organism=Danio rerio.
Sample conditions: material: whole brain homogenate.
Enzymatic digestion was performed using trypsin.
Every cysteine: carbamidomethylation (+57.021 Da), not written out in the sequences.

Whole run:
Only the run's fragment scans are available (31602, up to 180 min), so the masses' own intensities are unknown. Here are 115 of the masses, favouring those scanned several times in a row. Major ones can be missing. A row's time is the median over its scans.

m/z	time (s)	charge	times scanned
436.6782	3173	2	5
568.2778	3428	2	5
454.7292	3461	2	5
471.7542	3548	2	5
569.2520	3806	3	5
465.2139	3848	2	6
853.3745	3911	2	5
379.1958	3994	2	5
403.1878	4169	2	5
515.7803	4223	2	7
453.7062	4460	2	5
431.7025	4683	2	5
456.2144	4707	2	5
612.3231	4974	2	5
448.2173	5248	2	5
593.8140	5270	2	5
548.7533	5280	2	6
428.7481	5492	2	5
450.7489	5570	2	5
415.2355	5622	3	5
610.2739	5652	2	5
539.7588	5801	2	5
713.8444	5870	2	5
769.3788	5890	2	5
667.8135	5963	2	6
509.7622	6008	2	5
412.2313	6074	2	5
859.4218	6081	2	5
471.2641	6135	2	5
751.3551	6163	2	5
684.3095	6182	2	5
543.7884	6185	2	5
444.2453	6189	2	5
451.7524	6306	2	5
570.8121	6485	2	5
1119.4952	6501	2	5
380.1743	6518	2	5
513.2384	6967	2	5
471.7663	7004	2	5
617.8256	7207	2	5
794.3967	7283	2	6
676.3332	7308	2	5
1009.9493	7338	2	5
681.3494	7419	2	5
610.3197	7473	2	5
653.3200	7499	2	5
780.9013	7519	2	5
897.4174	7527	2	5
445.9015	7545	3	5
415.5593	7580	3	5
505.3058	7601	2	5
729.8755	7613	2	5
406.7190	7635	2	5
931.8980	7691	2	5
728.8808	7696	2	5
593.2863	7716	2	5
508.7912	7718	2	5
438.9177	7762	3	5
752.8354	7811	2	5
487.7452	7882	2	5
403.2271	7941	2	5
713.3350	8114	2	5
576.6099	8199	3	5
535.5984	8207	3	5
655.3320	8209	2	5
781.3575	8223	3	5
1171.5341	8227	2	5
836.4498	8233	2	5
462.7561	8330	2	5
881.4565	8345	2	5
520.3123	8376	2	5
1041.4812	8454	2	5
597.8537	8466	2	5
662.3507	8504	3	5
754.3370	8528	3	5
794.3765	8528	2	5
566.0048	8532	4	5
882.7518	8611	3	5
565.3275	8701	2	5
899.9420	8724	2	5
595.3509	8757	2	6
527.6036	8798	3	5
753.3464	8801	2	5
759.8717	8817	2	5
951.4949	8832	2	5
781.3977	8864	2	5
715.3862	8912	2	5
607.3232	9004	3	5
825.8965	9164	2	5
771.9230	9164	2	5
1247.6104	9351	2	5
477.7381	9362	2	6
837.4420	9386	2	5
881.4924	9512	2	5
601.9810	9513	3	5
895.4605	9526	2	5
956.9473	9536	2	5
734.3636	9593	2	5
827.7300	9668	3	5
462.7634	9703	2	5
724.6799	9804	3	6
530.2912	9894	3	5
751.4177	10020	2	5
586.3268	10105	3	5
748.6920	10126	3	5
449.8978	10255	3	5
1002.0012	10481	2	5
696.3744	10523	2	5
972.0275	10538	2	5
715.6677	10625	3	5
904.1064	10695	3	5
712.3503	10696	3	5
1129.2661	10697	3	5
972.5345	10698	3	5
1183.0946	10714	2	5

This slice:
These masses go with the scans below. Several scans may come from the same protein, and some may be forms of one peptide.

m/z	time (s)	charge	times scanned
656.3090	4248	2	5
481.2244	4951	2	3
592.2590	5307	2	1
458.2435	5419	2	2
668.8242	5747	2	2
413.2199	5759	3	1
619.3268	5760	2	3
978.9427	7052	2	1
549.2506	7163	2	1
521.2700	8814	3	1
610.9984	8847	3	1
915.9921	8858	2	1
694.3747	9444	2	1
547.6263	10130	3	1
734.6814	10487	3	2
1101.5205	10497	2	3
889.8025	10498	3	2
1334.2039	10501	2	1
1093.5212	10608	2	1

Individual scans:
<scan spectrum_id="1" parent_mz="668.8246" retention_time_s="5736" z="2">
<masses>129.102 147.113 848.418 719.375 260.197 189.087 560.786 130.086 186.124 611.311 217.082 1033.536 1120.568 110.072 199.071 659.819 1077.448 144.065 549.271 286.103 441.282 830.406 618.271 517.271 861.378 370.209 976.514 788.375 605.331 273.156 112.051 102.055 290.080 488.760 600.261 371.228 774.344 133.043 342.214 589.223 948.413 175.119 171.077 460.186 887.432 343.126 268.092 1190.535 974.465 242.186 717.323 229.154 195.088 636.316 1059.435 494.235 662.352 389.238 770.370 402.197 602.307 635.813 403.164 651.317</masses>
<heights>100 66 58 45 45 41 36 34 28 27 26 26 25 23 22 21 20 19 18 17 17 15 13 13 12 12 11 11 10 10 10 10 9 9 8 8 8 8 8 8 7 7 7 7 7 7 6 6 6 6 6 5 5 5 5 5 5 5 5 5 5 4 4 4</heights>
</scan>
Annotated peaks: 129.102 y1-H2O | 147.113 y1 | 848.418 y7 | 719.375 y6 | 260.197 y2 | 189.087 a2 | 560.786 y10 2+ | 130.086 y1-NH3 | 186.124 int. GK | 611.311 y11 2+ | 217.082 b2 | 1033.536 y9 | 1120.568 y10 | 199.071 b2-H2O | 659.819 precursor-H2O 2+ | 1077.448 b10 | 549.271 y4 | 286.103 b3-H2O | 830.406 y7-H2O | 618.271 b6 | 517.271 y9 2+ | 976.514 y8 | 788.375 b8 | 273.156 int. SGK | 102.055 imm E | 290.080 int. CE | 488.760 y8 2+ | 600.261 b6-H2O | 371.228 y3-H2O | 133.043 imm C(cam) | 948.413 b9 | 460.186 int. EGLC | 343.126 b4-H2O | 1190.535 b11 | 242.186 y2-H2O | 1059.435 b10-H2O | 662.352 y5 | 389.238 y3 | 770.370 b8-H2O | 402.197 int. SGKE | 602.307 y11-H2O 2+ | 403.164 int. LCE
Ranked matches:
1) DTSGKEGLCEIK	very strong

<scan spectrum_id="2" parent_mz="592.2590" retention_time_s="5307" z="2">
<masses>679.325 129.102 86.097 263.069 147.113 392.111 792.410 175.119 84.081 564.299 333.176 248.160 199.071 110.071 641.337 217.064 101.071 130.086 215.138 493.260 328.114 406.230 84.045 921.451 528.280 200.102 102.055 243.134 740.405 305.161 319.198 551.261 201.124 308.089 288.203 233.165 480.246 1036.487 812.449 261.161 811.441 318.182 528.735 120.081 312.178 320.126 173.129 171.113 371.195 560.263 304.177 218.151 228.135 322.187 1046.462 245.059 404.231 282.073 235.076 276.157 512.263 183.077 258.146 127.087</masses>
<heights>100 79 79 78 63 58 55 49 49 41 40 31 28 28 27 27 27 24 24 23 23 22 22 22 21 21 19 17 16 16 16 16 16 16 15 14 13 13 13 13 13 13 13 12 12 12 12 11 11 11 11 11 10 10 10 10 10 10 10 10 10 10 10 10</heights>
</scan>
Annotated peaks: 679.325 y7 | 129.102 y1-H2O | 86.097 imm L/I | 263.069 b2 | 147.113 y1 | 392.111 b3 | 792.410 y8 | 84.081 imm K-NH3 | 564.299 y6 | 248.160 y2 | 199.071 b2-CH4SO | 130.086 y1-NH3 | 493.260 y5 | 328.114 b3-CH4SO | 406.230 y4 | 84.045 imm E-H2O | 921.451 y9 | 102.055 imm E | 319.198 y3 | 1036.487 y10 | 560.263 precursor-CH4SO 2+ | 245.059 b2-H2O | 235.076 a2
Ranked matches:
1) M(+15.99)DEIDASSATK	very strong
Likely co-fragmented peptide: LEQAVTEVHR, charge 2, m/z 591.32; its peaks: 175.119 y1 | 243.134 b2 | 312.178 y2 | 371.195 b3 | 641.337 y5 | 740.405 y6 | 811.441 y7

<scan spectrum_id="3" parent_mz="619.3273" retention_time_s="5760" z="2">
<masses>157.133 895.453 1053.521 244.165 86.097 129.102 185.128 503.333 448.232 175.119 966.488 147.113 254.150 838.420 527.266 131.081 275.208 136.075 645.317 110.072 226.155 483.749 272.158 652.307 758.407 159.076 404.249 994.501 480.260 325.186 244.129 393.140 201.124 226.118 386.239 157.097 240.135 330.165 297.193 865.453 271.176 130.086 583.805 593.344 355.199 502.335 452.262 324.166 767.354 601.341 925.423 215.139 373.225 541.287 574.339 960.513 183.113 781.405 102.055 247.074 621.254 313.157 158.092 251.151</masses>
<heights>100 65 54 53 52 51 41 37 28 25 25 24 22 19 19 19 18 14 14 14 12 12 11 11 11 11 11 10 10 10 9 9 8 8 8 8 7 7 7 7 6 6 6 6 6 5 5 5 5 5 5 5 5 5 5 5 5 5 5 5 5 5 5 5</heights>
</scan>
Annotated peaks: 895.453 y8 | 244.165 y2 | 86.097 imm L/I | 129.102 a2 | 448.232 y8 2+ | 147.113 y1 | 645.317 y6 | 110.072 imm H | 226.155 y2-H2O | 758.407 y7 | 994.501 b10 | 480.260 b5 | 325.186 b4-H2O | 244.129 b3 | 226.118 b3-H2O | 157.097 b2 | 865.453 b9 | 130.086 y1-NH3 | 593.344 b6 | 355.199 y3-H2O | 452.262 a5 | 324.166 int. SVH | 541.287 y10 2+ | 102.055 imm E
Ranked matches:
1) GVSVHISNAEPK	strong

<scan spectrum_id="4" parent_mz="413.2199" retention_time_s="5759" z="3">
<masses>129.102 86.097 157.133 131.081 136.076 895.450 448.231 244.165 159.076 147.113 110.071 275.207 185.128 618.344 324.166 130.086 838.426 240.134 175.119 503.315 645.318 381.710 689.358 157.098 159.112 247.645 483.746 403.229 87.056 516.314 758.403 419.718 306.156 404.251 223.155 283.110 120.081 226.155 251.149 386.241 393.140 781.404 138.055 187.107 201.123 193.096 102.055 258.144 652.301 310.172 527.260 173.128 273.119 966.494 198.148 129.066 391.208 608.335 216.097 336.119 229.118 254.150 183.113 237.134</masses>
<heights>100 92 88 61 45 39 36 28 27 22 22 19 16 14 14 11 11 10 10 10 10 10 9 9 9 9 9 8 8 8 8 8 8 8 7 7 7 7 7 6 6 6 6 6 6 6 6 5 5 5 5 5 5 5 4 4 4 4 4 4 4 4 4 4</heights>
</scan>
The same neutral mass as scan 3, at another charge and at about the same time. The peaks in common include scan 3's b2, y1, y2, y6, y7 and y8 2+.
Annotated peaks: 129.102 a2 | 86.097 imm L/I | 448.231 y8 2+ | 244.165 y2 | 147.113 y1 | 110.071 imm H | 324.166 int. SVH | 130.086 y1-NH3 | 645.318 y6 | 157.098 b2 | 87.056 imm N | 758.403 y7 | 306.156 int. SVH-H2O | 223.155 int. HI-CO | 226.155 y2-H2O | 251.149 int. HI | 187.107 y3 2+ | 201.123 int. IS | 102.055 imm E | 173.128 int. IS-CO | 273.119 int. SNA | 183.113 int. IS-H2O | 237.134 int. VH
Ranked matches:
1) GVSVHISNAEPK	strong

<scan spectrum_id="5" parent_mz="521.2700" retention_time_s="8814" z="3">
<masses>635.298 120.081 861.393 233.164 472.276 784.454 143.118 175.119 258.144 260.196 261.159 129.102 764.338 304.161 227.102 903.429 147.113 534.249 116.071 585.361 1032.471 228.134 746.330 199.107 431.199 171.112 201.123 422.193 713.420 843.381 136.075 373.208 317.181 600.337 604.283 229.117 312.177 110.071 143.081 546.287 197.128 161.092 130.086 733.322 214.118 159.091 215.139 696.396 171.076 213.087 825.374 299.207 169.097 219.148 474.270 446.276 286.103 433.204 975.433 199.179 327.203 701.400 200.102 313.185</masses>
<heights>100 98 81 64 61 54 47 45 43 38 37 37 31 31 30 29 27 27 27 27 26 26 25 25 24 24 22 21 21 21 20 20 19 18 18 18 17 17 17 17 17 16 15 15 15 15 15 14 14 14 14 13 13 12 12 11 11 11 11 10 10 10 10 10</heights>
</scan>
Annotated peaks: 635.298 y5 | 120.081 imm F | 861.393 y7 | 233.164 a2 | 175.119 y1 | 261.159 b2 | 764.338 y6 | 304.161 y2 | 534.249 y4 | 228.134 int. GGL | 746.330 y6-H2O | 431.199 y7 2+ | 422.193 y7-H2O 2+ | 843.381 y7-H2O | 214.118 int. VGG | 474.270 b5 | 446.276 a5 | 433.204 y3 | 975.433 y8 | 327.203 int. VGGL | 701.400 b7
Ranked matches:
1) IFVGGLNPETTEER	strong
Likely co-fragmented peptide: SGLAQLPDLK, charge 2, m/z 521.30; its peaks: 147.113 y1 | 258.144 b3 | 260.196 y2 | 472.276 y4 | 585.361 y5 | 713.420 y6 | 784.454 y7

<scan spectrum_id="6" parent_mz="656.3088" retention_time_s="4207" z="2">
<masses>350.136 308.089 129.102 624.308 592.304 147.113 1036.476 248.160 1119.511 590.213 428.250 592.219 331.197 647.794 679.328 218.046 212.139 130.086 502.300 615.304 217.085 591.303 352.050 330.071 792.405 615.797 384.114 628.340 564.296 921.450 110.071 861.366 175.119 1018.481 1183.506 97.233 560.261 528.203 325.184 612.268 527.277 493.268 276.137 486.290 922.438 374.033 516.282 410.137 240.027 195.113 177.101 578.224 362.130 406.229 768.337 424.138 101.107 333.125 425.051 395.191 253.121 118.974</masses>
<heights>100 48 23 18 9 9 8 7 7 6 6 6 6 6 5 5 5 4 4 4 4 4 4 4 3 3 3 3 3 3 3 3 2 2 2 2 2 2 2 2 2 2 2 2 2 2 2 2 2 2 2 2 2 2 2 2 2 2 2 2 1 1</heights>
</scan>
Against scan 2, this peptide measures about 128.10 Da heavier. Shared peaks include scan 2's y1, y2, y4, y6, y7, y8, y9 and y10.
Annotated peaks: 129.102 y1-H2O | 624.308 precursor-CH4SO 2+ | 147.113 y1 | 1036.476 y10 | 248.160 y2 | 1119.511 y11-CH4SO | 647.794 precursor-NH3 2+ | 679.328 y7 | 212.139 b2-CH4SO | 130.086 y1-NH3 | 792.405 y8 | 564.296 y6 | 921.450 y9 | 1183.506 y11 | 276.137 b2 | 406.229 y4 | 101.107 a1
Ranked matches:
1) KM(+15.99)DEIDASSATK	very strong

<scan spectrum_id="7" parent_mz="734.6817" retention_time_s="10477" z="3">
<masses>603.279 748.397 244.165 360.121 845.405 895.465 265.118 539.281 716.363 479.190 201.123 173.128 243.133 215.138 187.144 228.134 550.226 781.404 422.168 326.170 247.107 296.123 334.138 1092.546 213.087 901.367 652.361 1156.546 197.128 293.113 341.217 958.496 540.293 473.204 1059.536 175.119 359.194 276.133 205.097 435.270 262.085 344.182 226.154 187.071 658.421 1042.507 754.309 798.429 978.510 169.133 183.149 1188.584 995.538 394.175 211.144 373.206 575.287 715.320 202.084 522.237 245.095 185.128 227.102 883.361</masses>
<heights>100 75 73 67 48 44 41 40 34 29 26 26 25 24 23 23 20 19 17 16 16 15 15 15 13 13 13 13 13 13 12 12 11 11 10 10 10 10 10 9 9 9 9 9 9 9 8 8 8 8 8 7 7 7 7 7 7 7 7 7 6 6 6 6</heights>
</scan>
Annotated peaks: 603.279 y5 | 244.165 y2 | 360.121 int. PM(+15.99)D | 845.405 y7 | 265.118 a2 | 539.281 y5-CH4SO | 716.363 y6 | 479.190 b4-H2O | 550.226 b5-H2O | 781.404 y7-CH4SO | 422.168 b3-H2O | 326.170 int. IET-H2O | 334.138 int. FGE | 901.367 b8 | 652.361 y6-CH4SO | 293.113 b2 | 958.496 y8 | 473.204 int. LPM(+15.99)D | 1059.536 y9 | 359.194 y3 | 276.133 int. FGA | 344.182 int. IET | 226.154 y2-H2O | 1042.507 y9-NH3 | 1188.584 y10 | 995.538 y9-CH4SO | 883.361 b8-H2O
Ranked matches:
1) EYFGAFGEIETIELPM(+15.99)DPK	very strong

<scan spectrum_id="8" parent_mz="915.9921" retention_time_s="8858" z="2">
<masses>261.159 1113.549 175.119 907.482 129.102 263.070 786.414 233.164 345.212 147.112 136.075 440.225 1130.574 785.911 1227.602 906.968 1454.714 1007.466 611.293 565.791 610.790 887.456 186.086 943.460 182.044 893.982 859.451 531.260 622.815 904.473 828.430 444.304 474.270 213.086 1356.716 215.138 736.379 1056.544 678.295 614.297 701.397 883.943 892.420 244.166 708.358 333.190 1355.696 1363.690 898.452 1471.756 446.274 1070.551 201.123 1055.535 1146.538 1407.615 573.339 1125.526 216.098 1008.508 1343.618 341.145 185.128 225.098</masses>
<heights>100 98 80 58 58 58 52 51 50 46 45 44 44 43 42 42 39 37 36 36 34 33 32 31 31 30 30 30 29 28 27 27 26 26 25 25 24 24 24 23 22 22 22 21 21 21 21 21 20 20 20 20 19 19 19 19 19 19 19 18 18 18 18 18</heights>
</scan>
Compared with scan 5, the neutral mass is about 269.18 Da heavier. The peaks in common include that scan's b2, b5, b7 and y1. Shifted by that mass, divided by the ion's charge: scan 5's y2 to 573.339 (y4 here), y5 to 904.473 (y7 here), y7 to 1130.574 (y9 here), y7 2+ to 565.791 (y9 2+ here).
Annotated peaks: 261.159 b2 | 1113.549 y9-NH3 | 175.119 y1 | 907.482 precursor-NH3 2+ | 786.414 y6-NH3 | 233.164 a2 | 1130.574 y9 | 785.911 y14 2+ | 1227.602 y10-NH3 | 1454.714 y13-NH3 | 565.791 y9 2+ | 887.456 y7-NH3 | 859.451 y15 2+ | 622.815 y10 2+ | 904.473 y7 | 444.304 y3 | 474.270 b5 | 736.379 y13 2+ | 614.297 y10-NH3 2+ | 701.397 b7 | 1471.756 y13 | 446.274 a5 | 573.339 y4 | 341.145 int. NPE
Ranked matches:
1) IFVGGLNPETTEERIR	very strong

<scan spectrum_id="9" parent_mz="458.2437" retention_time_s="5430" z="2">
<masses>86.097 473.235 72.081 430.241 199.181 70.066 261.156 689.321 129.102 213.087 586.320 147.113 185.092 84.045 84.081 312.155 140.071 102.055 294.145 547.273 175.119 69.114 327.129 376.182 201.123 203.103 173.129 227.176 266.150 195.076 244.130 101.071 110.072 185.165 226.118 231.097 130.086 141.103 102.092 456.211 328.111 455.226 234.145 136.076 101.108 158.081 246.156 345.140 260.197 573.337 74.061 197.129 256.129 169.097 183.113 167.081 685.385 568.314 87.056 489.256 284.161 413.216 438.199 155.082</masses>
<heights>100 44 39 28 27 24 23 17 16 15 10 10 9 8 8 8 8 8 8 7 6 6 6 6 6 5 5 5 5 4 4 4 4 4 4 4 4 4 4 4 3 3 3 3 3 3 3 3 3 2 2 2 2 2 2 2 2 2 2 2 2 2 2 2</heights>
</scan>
Annotated peaks: 86.097 imm L/I | 473.235 y4 | 72.081 imm V | 70.066 imm P | 261.156 y2 | 129.102 y1-H2O | 213.087 b2-H2O | 586.320 y5 | 147.113 y1 | 84.045 imm E-H2O | 84.081 imm K-NH3 | 312.155 b3-H2O | 102.055 a1 | 327.129 int. PDN | 376.182 y3 | 201.123 int. TV | 203.103 a2 | 173.129 int. TV-CO | 244.130 y2-NH3 | 231.097 b2 | 130.086 y1-NH3 | 456.211 y4-NH3 | 455.226 y4-H2O | 101.108 imm K | 74.061 imm T | 183.113 int. TV-H2O | 685.385 y6 | 568.314 y5-H2O | 87.056 imm N
Ranked matches:
1) ETVLPDNK	very strong

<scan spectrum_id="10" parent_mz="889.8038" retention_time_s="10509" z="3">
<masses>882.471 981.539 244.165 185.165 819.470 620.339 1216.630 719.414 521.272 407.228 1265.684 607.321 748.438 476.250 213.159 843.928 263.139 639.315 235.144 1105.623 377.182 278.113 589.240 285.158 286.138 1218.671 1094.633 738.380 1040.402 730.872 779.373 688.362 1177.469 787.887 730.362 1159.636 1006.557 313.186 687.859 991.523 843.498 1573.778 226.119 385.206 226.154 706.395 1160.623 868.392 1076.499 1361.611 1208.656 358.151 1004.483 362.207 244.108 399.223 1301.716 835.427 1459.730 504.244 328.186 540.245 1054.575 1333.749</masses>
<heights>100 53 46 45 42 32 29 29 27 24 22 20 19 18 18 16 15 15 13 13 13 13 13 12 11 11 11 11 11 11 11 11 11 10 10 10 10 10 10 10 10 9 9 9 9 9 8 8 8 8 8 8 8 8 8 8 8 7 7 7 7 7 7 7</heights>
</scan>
Annotated peaks: 882.471 y7 | 981.539 y8 | 244.165 y2 | 185.165 a2 | 819.470 b8 | 620.339 y5 | 1216.630 b12 | 719.414 y6 | 521.272 y4 | 407.228 y3 | 1265.684 y11 | 748.438 b7 | 476.250 int. YVVN | 213.159 b2 | 843.928 b16 2+ | 263.139 int. VY | 235.144 int. VY-CO | 377.182 int. VNY | 278.113 int. NY | 285.158 int. GNL | 286.138 int. DGI | 1094.633 y9 | 730.362 b14 2+ | 313.186 int. VVN | 1573.778 b15 | 385.206 b4 | 226.154 y2-H2O | 1208.656 y10 | 358.151 int. NGW | 362.207 int. VYV | 244.108 int. GW | 399.223 int. DGIL | 835.427 b16-NH3 2+ | 1459.730 b14 | 504.244 y4-NH3 | 328.186 b3
Ranked matches:
1) LVDGILHAPENGWGNLVYVVNYPK	very strong

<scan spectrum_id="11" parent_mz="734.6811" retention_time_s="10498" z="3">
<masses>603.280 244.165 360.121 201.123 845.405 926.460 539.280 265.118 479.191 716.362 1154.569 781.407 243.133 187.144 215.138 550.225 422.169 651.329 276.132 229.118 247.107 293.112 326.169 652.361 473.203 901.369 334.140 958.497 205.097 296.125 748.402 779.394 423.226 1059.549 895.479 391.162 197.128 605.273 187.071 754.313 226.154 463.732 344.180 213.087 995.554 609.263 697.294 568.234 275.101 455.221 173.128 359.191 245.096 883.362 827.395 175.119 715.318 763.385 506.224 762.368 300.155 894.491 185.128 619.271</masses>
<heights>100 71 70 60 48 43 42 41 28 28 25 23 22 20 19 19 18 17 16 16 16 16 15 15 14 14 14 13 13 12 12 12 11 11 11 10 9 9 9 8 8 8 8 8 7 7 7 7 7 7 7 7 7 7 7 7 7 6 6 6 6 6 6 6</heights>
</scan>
Same precursor as scan 7 and at about the same time. The peaks in common include scan 7's b2, b8, y2, y3, y5, y6, y7 and y8.
Annotated peaks: 603.280 y5 | 244.165 y2 | 360.121 int. PM(+15.99)D | 845.405 y7 | 539.280 y5-CH4SO | 265.118 a2 | 479.191 b4-H2O | 716.362 y6 | 781.407 y7-CH4SO | 243.133 int. EI | 187.144 int. TI-CO | 215.138 int. TI | 550.225 b5-H2O | 422.169 b3-H2O | 651.329 y11 2+ | 276.132 int. FGA | 293.112 b2 | 326.169 int. IET-H2O | 652.361 y6-CH4SO | 473.203 int. LPM(+15.99)D | 901.369 b8 | 334.140 int. FGE | 958.497 y8 | 205.097 int. FG | 197.128 int. TI-H2O | 187.071 int. GE | 754.313 b7-H2O | 226.154 y2-H2O | 344.180 int. IET | 213.087 int. DP | 697.294 b6-H2O | 568.234 b5 | 275.101 b2-H2O | 359.191 y3 | 245.096 int. PM(+15.99) | 883.362 b8-H2O | 827.395 y7-H2O | 506.224 y4 | 300.155 int. GEI | 894.491 y8-CH4SO
Ranked matches:
1) EYFGAFGEIETIELPM(+15.99)DPK	very strong

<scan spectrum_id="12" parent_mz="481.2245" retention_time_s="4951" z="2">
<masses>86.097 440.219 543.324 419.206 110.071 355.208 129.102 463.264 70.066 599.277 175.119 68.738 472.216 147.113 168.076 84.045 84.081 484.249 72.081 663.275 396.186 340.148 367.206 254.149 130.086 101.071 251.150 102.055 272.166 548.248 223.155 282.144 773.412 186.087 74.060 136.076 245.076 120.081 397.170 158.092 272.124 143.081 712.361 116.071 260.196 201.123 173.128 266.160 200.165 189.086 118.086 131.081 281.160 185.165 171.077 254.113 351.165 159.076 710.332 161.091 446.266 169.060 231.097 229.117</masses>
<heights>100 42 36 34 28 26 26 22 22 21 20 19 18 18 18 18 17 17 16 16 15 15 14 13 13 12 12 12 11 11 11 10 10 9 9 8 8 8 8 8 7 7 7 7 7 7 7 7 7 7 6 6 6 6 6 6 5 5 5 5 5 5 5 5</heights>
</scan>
Annotated peaks: 86.097 imm L/I | 419.206 y3 | 355.208 y3-CH4SO | 70.066 imm P | 599.277 y5-CH4SO | 175.119 y1 | 472.216 precursor-H2O 2+ | 168.076 b2-H2O | 84.045 imm E-H2O | 484.249 y4-CH4SO | 663.275 y5 | 396.186 b4-H2O | 101.071 a1 | 102.055 imm E | 548.248 y4 | 282.144 b3-NH3 | 186.087 b2 | 397.170 b4-NH3 | 158.092 a2 | 712.361 y6-CH4SO | 281.160 b3-H2O | 169.060 b2-NH3
Ranked matches:
1) QGIDEPM(+15.99)R	very strong

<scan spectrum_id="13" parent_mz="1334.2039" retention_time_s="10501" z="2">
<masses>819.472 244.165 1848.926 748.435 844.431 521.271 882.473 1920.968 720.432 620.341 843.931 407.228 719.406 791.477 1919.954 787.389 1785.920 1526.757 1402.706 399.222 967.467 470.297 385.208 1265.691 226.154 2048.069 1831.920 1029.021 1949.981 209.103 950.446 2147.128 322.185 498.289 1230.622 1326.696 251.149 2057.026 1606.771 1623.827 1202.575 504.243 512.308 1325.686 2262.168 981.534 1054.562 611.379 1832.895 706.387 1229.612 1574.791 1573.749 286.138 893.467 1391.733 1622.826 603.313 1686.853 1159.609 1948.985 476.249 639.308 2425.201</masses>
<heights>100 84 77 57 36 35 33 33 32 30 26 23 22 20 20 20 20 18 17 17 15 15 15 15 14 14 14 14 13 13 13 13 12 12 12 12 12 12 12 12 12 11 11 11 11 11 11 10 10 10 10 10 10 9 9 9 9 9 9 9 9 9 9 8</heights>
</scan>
The same neutral mass as scan 10, in a different charge state and at about the same time. Shared peaks include scan 10's y2, y3, y4, y5, y6, y7, y8 and y11.
Annotated peaks: 819.472 b8 | 244.165 y2 | 1848.926 y16 | 748.435 b7 | 844.431 b16 2+ isotope | 521.271 y4 | 882.473 y7 | 1920.968 y17 isotope | 620.341 y5 | 843.931 b16 2+ | 407.228 y3 | 719.406 y6 | 791.477 a8 | 1919.954 y17 | 787.389 b15 2+ | 1785.920 b17 | 1402.706 b13 | 399.222 int. DGIL | 470.297 a5 | 385.208 b4 | 1265.691 y11 | 226.154 y2-H2O | 2048.069 b19 | 1831.920 y16-NH3 | 1029.021 y18 2+ | 1949.981 b18 isotope | 209.103 int. HA | 2147.128 b20 | 322.185 int. LHA | 498.289 b5 | 251.149 int. LH | 2057.026 y18 | 1623.827 y14 isotope | 504.243 y4-NH3 | 1325.686 precursor-NH3 2+ | 981.534 y8 | 611.379 b6 | 286.138 int. DGI | 893.467 b17 2+ | 1622.826 y14 | 603.313 y5-NH3 | 1686.853 b16 | 1159.609 b11 | 1948.985 b18 | 476.249 int. YVVN
Ranked matches:
1) LVDGILHAPENGWGNLVYVVNYPK	very strong

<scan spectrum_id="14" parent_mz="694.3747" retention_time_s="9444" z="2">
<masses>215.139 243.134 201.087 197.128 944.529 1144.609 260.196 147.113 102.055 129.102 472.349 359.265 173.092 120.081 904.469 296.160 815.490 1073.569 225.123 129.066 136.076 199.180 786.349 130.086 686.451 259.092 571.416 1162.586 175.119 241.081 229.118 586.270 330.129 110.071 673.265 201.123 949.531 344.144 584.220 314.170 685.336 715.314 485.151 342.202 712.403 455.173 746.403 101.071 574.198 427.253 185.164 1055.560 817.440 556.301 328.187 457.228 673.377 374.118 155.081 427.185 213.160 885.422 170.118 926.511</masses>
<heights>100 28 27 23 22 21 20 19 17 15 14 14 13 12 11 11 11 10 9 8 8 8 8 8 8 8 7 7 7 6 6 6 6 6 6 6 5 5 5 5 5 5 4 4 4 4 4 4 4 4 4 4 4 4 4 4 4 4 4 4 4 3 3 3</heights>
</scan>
Annotated peaks: 215.139 a2 | 243.134 b2 | 102.055 imm E | 904.469 y8 | 225.123 b2-H2O | 175.119 y1 | 746.403 y6 | 101.071 imm Q | 817.440 y7
Ranked matches:
1) LELQSALDTEIR	strong

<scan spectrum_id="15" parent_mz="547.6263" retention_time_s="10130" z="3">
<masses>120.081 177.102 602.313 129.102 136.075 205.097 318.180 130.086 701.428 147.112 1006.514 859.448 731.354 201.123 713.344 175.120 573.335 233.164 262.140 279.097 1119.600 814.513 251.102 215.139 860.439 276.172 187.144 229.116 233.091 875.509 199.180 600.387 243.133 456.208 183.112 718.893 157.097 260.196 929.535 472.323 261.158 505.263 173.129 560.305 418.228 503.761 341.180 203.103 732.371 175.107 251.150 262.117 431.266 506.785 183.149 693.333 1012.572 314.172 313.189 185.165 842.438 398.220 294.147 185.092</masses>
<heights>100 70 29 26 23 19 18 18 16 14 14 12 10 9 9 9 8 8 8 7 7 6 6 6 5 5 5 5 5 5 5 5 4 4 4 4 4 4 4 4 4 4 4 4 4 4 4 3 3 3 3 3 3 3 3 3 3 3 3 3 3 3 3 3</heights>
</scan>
Annotated peaks: 120.081 imm F | 177.102 a2 | 602.313 y6 | 129.102 y1-H2O | 205.097 b2 | 318.180 int. GFI | 130.086 y1-NH3 | 147.112 y1 | 1006.514 y9 | 859.448 y8 | 731.354 y7 | 713.344 y7-H2O | 233.164 int. FI-CO | 262.140 y2 | 1119.600 y10 | 276.172 int. FK | 456.208 int. PSGVD | 718.893 y13 2+ | 157.097 int. GV | 261.158 int. FI | 505.263 y5 | 560.305 y10 2+ | 418.228 y4 | 503.761 y9 2+ | 341.180 int. PSGV | 262.117 b3 | 431.266 int. GFIL | 185.092 int. PS
Ranked matches:
1) GFGFILFKEPSGVDK	very strong

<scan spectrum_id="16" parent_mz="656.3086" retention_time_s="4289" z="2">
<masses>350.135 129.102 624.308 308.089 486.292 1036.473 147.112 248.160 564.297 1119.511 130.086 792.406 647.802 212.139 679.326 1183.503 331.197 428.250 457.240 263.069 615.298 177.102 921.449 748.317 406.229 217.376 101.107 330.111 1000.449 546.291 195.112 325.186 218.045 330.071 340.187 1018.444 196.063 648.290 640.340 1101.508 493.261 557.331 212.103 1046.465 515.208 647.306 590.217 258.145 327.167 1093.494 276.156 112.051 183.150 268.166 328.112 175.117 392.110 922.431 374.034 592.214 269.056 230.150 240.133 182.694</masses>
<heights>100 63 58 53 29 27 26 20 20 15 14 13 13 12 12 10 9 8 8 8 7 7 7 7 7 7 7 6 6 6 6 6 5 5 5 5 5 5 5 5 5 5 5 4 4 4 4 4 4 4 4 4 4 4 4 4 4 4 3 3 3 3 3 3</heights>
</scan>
Same precursor as scan 6. Shared peaks include that scan's y2, y4, y6, y7, y8, y9, y10 and y11.
Annotated peaks: 129.102 y1-H2O | 624.308 precursor-CH4SO 2+ | 1036.473 y10 | 147.112 y1 | 248.160 y2 | 564.297 y6 | 1119.511 y11-CH4SO | 130.086 y1-NH3 | 792.406 y8 | 212.139 b2-CH4SO | 679.326 y7 | 1183.503 y11 | 921.449 y9 | 748.317 b6 | 406.229 y4 | 101.107 a1 | 1000.449 b10-CH4SO | 546.291 y6-H2O | 1101.508 b11-CH4SO | 493.261 y5 | 647.306 precursor-H2O 2+ | 327.167 b3-CH4SO | 392.110 int. M(+15.99)DE | 230.150 y2-H2O
Ranked matches:
1) KM(+15.99)DEIDASSATK	very strong

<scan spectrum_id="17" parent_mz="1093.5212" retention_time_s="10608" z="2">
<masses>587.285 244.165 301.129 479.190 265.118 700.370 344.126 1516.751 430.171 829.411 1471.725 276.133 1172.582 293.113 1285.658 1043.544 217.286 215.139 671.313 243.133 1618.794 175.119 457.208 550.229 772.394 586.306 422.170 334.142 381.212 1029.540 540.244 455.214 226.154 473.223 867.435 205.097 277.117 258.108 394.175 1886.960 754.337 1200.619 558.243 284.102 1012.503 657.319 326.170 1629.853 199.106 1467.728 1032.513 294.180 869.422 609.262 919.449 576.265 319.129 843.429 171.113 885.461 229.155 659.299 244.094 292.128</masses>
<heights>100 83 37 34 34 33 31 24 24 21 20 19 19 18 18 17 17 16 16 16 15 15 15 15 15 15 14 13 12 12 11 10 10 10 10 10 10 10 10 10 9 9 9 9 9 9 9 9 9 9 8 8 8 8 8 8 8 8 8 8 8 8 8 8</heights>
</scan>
Against scan 11, the neutral mass is about 15.99 Da lighter. Shared peaks include scan 11's b2 and y2. Shifted by that mass: that scan's y5 to 587.285, y6 to 700.370, y7 to 829.411.
Annotated peaks: 587.285 y5 | 244.165 y2 | 479.190 b4-H2O | 265.118 a2 | 700.370 y6 | 344.126 int. PMD | 829.411 y7 | 1471.725 y13 | 276.133 int. FGA | 1172.582 y10 | 293.113 b2 | 1285.658 y11 | 1043.544 y9 | 215.139 int. TI | 243.133 int. EI | 1618.794 y14 | 457.208 int. LPMD | 550.229 b5-H2O | 422.170 b3-H2O | 334.142 int. FGE | 226.154 y2-H2O | 473.223 int. EIET | 205.097 int. FG
Ranked matches:
1) EYFGAFGEIETIELPMDPK	very strong

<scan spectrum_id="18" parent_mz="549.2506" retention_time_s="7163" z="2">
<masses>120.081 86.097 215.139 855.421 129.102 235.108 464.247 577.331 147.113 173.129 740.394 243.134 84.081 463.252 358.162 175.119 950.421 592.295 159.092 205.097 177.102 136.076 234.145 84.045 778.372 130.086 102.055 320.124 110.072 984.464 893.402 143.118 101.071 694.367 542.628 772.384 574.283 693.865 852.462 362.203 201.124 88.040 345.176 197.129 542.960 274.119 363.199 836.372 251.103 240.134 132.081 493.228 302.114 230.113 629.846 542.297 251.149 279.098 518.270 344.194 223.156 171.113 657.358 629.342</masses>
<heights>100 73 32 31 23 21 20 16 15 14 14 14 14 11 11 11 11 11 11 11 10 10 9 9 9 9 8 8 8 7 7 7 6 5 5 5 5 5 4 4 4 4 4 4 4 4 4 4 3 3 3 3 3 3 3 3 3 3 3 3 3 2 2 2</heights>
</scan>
Annotated peaks: 120.081 imm F | 129.102 y1-H2O | 147.113 y1 | 84.081 imm K-NH3 | 463.252 y4 | 950.421 y8 | 592.295 y5 | 159.092 imm W | 205.097 b2 | 177.102 a2 | 234.145 y2 | 84.045 imm E-H2O | 778.372 y6 | 130.086 y1-NH3 | 102.055 imm E | 320.124 b3 | 893.402 y7 | 101.071 imm Q | 574.283 y5-H2O | 362.203 y3 | 88.040 imm D | 345.176 y3-NH3 | 302.114 b3-H2O | 344.194 y3-H2O
Ranked matches:
1) FGDWETQSK	very strong
Likely co-fragmented peptide: LEDYITTSR, charge 2, m/z 549.28; its peaks: 175.119 y1 | 243.134 b2 | 358.162 b3 | 363.199 y3 | 464.247 y4 | 577.331 y5 | 740.394 y6 | 855.421 y7 | 984.464 y8

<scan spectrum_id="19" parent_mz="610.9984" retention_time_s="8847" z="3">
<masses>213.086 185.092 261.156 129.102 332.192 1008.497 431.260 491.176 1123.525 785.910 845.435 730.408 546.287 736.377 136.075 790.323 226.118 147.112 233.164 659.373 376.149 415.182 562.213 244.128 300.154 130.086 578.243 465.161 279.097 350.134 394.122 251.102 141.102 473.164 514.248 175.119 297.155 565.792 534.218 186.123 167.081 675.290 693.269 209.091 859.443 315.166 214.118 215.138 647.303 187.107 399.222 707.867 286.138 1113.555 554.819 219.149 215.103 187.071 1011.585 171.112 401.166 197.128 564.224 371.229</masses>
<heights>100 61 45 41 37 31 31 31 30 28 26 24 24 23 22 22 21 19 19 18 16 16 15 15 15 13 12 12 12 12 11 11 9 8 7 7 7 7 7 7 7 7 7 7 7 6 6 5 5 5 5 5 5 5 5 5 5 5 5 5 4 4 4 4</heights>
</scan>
The same neutral mass as scan 8, in a different charge state and at about the same time. Shared peaks include that scan's b2, y1, y9 2+, y13 2+, y14 2+ and y15 2+.
Annotated peaks: 261.156 b2 | 785.910 y14 2+ | 736.377 y13 2+ | 233.164 a2 | 175.119 y1 | 565.792 y9 2+ | 859.443 y15 2+ | 707.867 y12 2+ | 1113.555 y9-NH3
Ranked matches:
1) IFVGGLNPETTEERIR	strong

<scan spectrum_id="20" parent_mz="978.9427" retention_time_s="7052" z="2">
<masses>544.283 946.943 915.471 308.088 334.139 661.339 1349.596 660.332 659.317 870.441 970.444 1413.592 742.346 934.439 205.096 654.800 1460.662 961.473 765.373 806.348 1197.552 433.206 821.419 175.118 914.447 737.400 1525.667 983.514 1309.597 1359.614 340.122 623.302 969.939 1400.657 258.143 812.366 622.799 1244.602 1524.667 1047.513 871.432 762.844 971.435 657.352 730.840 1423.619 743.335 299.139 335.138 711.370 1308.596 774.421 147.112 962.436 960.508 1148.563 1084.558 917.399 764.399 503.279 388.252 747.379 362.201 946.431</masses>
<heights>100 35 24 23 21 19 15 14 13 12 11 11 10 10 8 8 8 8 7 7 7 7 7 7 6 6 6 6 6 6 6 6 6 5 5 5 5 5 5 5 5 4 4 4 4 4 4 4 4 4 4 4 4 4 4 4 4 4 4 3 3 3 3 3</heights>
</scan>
Annotated peaks: 544.283 y5 | 946.943 precursor-CH4SO 2+ | 334.139 b3 | 1349.596 b12-CH4SO | 870.441 y8-CH4SO | 970.444 precursor-H2O 2+ isotope | 1413.592 b12 | 742.346 y7-CH4SO | 934.439 y8 | 205.096 b2 | 654.800 y11 2+ | 1460.662 y13-CH4SO | 806.348 y7 | 433.206 b4 | 175.118 y1 | 1525.667 y13 isotope | 983.514 y9-CH4SO | 1309.597 y11 isotope | 1359.614 y12-CH4SO | 623.302 y11-CH4SO 2+ isotope | 969.939 precursor-H2O 2+ | 812.366 y14 2+ | 622.799 y11-CH4SO 2+ | 1244.602 y11-CH4SO | 1524.667 y13 | 1047.513 y9 | 762.844 y13 2+ | 730.840 y13-CH4SO 2+ | 1423.619 y12 | 1308.596 y11 | 1148.563 y10 | 917.399 y8-NH3
Ranked matches:
1) FGEVTDCTIKM(+15.99)DPNTGR	very strong

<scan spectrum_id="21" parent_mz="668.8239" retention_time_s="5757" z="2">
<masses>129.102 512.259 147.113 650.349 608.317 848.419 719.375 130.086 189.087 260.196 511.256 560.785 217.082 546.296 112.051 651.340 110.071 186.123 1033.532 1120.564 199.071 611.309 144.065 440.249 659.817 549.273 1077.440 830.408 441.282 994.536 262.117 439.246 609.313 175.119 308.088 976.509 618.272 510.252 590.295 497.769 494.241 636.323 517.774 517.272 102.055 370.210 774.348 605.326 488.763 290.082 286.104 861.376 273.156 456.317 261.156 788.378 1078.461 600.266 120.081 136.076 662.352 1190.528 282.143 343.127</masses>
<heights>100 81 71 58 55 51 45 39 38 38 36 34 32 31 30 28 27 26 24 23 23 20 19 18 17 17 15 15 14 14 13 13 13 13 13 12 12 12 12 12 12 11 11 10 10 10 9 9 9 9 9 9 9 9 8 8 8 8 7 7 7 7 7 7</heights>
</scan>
Same precursor as scan 1 and at about the same time. Shared peaks include scan 1's y7, y8, y8 2+, y9, y9 2+, y10, y10 2+ and y11 2+.
Annotated peaks: 129.102 y1-H2O | 147.113 y1 | 848.419 y7 | 719.375 y6 | 130.086 y1-NH3 | 189.087 a2 | 260.196 y2 | 560.785 y10 2+ | 217.082 b2 | 186.123 int. GK | 1033.532 y9 | 1120.564 y10 | 199.071 b2-H2O | 611.309 y11 2+ | 659.817 precursor-H2O 2+ | 549.273 y4 | 1077.440 b10 | 830.408 y7-H2O | 976.509 y8 | 618.272 b6 | 517.774 y9 2+ isotope | 517.272 y9 2+ | 102.055 imm E | 488.763 y8 2+ | 290.082 int. CE | 286.104 b3-H2O | 273.156 int. SGK | 788.378 b8 | 600.266 b6-H2O | 662.352 y5 | 1190.528 b11 | 343.127 b4-H2O
Ranked matches:
1) DTSGKEGLCEIK	very strong

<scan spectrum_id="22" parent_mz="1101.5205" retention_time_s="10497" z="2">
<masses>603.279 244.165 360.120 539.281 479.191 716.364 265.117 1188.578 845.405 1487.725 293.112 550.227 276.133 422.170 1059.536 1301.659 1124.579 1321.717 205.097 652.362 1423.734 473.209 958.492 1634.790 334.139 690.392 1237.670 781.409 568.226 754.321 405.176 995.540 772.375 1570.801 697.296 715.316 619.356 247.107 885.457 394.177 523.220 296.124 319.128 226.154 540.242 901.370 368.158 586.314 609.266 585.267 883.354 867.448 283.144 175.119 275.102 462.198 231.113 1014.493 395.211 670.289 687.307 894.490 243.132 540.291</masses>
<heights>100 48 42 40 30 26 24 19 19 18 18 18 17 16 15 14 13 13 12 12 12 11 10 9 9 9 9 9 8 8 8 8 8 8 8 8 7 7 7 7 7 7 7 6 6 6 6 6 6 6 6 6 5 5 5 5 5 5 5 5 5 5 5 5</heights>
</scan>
The same neutral mass as scan 7, in a different charge state and at about the same time. Recurring here: scan 7's b8, y2, y5, y6, y7, y8, y9 and y10.
Annotated peaks: 603.279 y5 | 244.165 y2 | 360.120 int. PM(+15.99)D | 539.281 y5-CH4SO | 479.191 b4-H2O | 716.364 y6 | 265.117 a2 | 1188.578 y10 | 845.405 y7 | 1487.725 y13 | 293.112 b2 | 550.227 b5-H2O | 276.133 int. FGA | 422.170 b3-H2O | 1059.536 y9 | 1301.659 y11 | 1124.579 y10-CH4SO | 205.097 int. FG | 652.362 y6-CH4SO | 1423.734 y13-CH4SO | 473.209 int. LPM(+15.99)D | 958.492 y8 | 1634.790 y14 | 334.139 int. FGE | 1237.670 y11-CH4SO | 781.409 y7-CH4SO | 754.321 b7-H2O | 405.176 int. AFGE | 995.540 y9-CH4SO | 1570.801 y14-CH4SO | 697.296 b6-H2O | 226.154 y2-H2O | 901.370 b8 | 368.158 int. YFG | 585.267 y5-H2O | 883.354 b8-H2O | 275.102 b2-H2O | 894.490 y8-CH4SO | 243.132 int. EI
Ranked matches:
1) EYFGAFGEIETIELPM(+15.99)DPK	very strong

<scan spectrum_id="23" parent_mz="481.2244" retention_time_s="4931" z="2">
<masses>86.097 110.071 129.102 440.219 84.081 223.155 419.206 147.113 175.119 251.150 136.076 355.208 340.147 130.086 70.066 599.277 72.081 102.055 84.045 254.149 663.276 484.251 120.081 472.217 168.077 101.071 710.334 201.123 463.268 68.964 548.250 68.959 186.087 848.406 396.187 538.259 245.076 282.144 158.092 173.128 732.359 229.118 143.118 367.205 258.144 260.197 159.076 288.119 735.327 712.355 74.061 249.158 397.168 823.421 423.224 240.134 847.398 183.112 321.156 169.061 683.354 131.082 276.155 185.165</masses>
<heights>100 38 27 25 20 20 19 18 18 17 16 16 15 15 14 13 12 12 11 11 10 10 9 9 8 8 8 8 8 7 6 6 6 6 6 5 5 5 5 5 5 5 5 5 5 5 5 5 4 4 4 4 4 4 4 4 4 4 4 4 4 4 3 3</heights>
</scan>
Same precursor as scan 12 and at about the same time. Recurring here: that scan's b2, y1, y3, y4 and y5.
Annotated peaks: 86.097 imm L/I | 419.206 y3 | 175.119 y1 | 355.208 y3-CH4SO | 70.066 imm P | 599.277 y5-CH4SO | 102.055 imm E | 84.045 imm E-H2O | 663.276 y5 | 484.251 y4-CH4SO | 472.217 precursor-H2O 2+ | 168.077 b2-H2O | 101.071 a1 | 548.250 y4 | 186.087 b2 | 396.187 b4-H2O | 282.144 b3-NH3 | 158.092 a2 | 397.168 b4-NH3 | 169.061 b2-NH3
Ranked matches:
1) QGIDEPM(+15.99)R	very strong

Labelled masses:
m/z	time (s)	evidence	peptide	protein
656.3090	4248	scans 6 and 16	KM(+15.99)DEIDASSATK	tardbpb
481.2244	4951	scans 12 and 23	QGIDEPM(+15.99)R	tardbpb
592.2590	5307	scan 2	M(+15.99)DEIDASSATK	tardbpb
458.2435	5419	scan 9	ETVLPDNK	tardbpb
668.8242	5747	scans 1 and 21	DTSGKEGLCEIK	hnrnpaba
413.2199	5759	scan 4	GVSVHISNAEPK	tardbpb
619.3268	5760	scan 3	GVSVHISNAEPK	tardbpb
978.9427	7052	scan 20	FGEVTDCTIKM(+15.99)DPNTGR	hnrnpaba
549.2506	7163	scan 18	FGDWETQSK	tardbpb
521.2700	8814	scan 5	IFVGGLNPETTEER	hnrnpaba
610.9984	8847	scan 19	IFVGGLNPETTEERIR	hnrnpaba
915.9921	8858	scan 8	IFVGGLNPETTEERIR	hnrnpaba
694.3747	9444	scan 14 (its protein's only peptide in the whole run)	LELQSALDTEIR	cdc42bpab (rests on one peptide)
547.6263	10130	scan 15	GFGFILFKEPSGVDK	hnrnpaba
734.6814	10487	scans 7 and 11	EYFGAFGEIETIELPM(+15.99)DPK	hnrnpaba
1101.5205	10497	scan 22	EYFGAFGEIETIELPM(+15.99)DPK	hnrnpaba
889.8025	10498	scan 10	LVDGILHAPENGWGNLVYVVNYPK	tardbpb
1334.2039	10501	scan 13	LVDGILHAPENGWGNLVYVVNYPK	tardbpb
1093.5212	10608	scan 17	EYFGAFGEIETIELPMDPK	hnrnpaba

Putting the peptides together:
- Scans 1, 5, 7, 8, 11, 15, 17, 19, 20, 21 and 22: 6 peptides of Heterogeneous nuclear ribonucleoprotein A/B (hnrnpaba, Q6NYU8). These scans cover residues 92-108, 111-125, 155-189 and 223-234 of its 340 residues.
- Scans 2, 3, 4, 6, 9, 10, 12, 13, 16, 18 and 23: 7 peptides of TAR DNA-binding protein 43 isoform X1 (tardbpb, A0AC58JQD8). These scans cover residues 57-88, 90-101, 158-166, 188-195 and 258-269 of its 412 residues.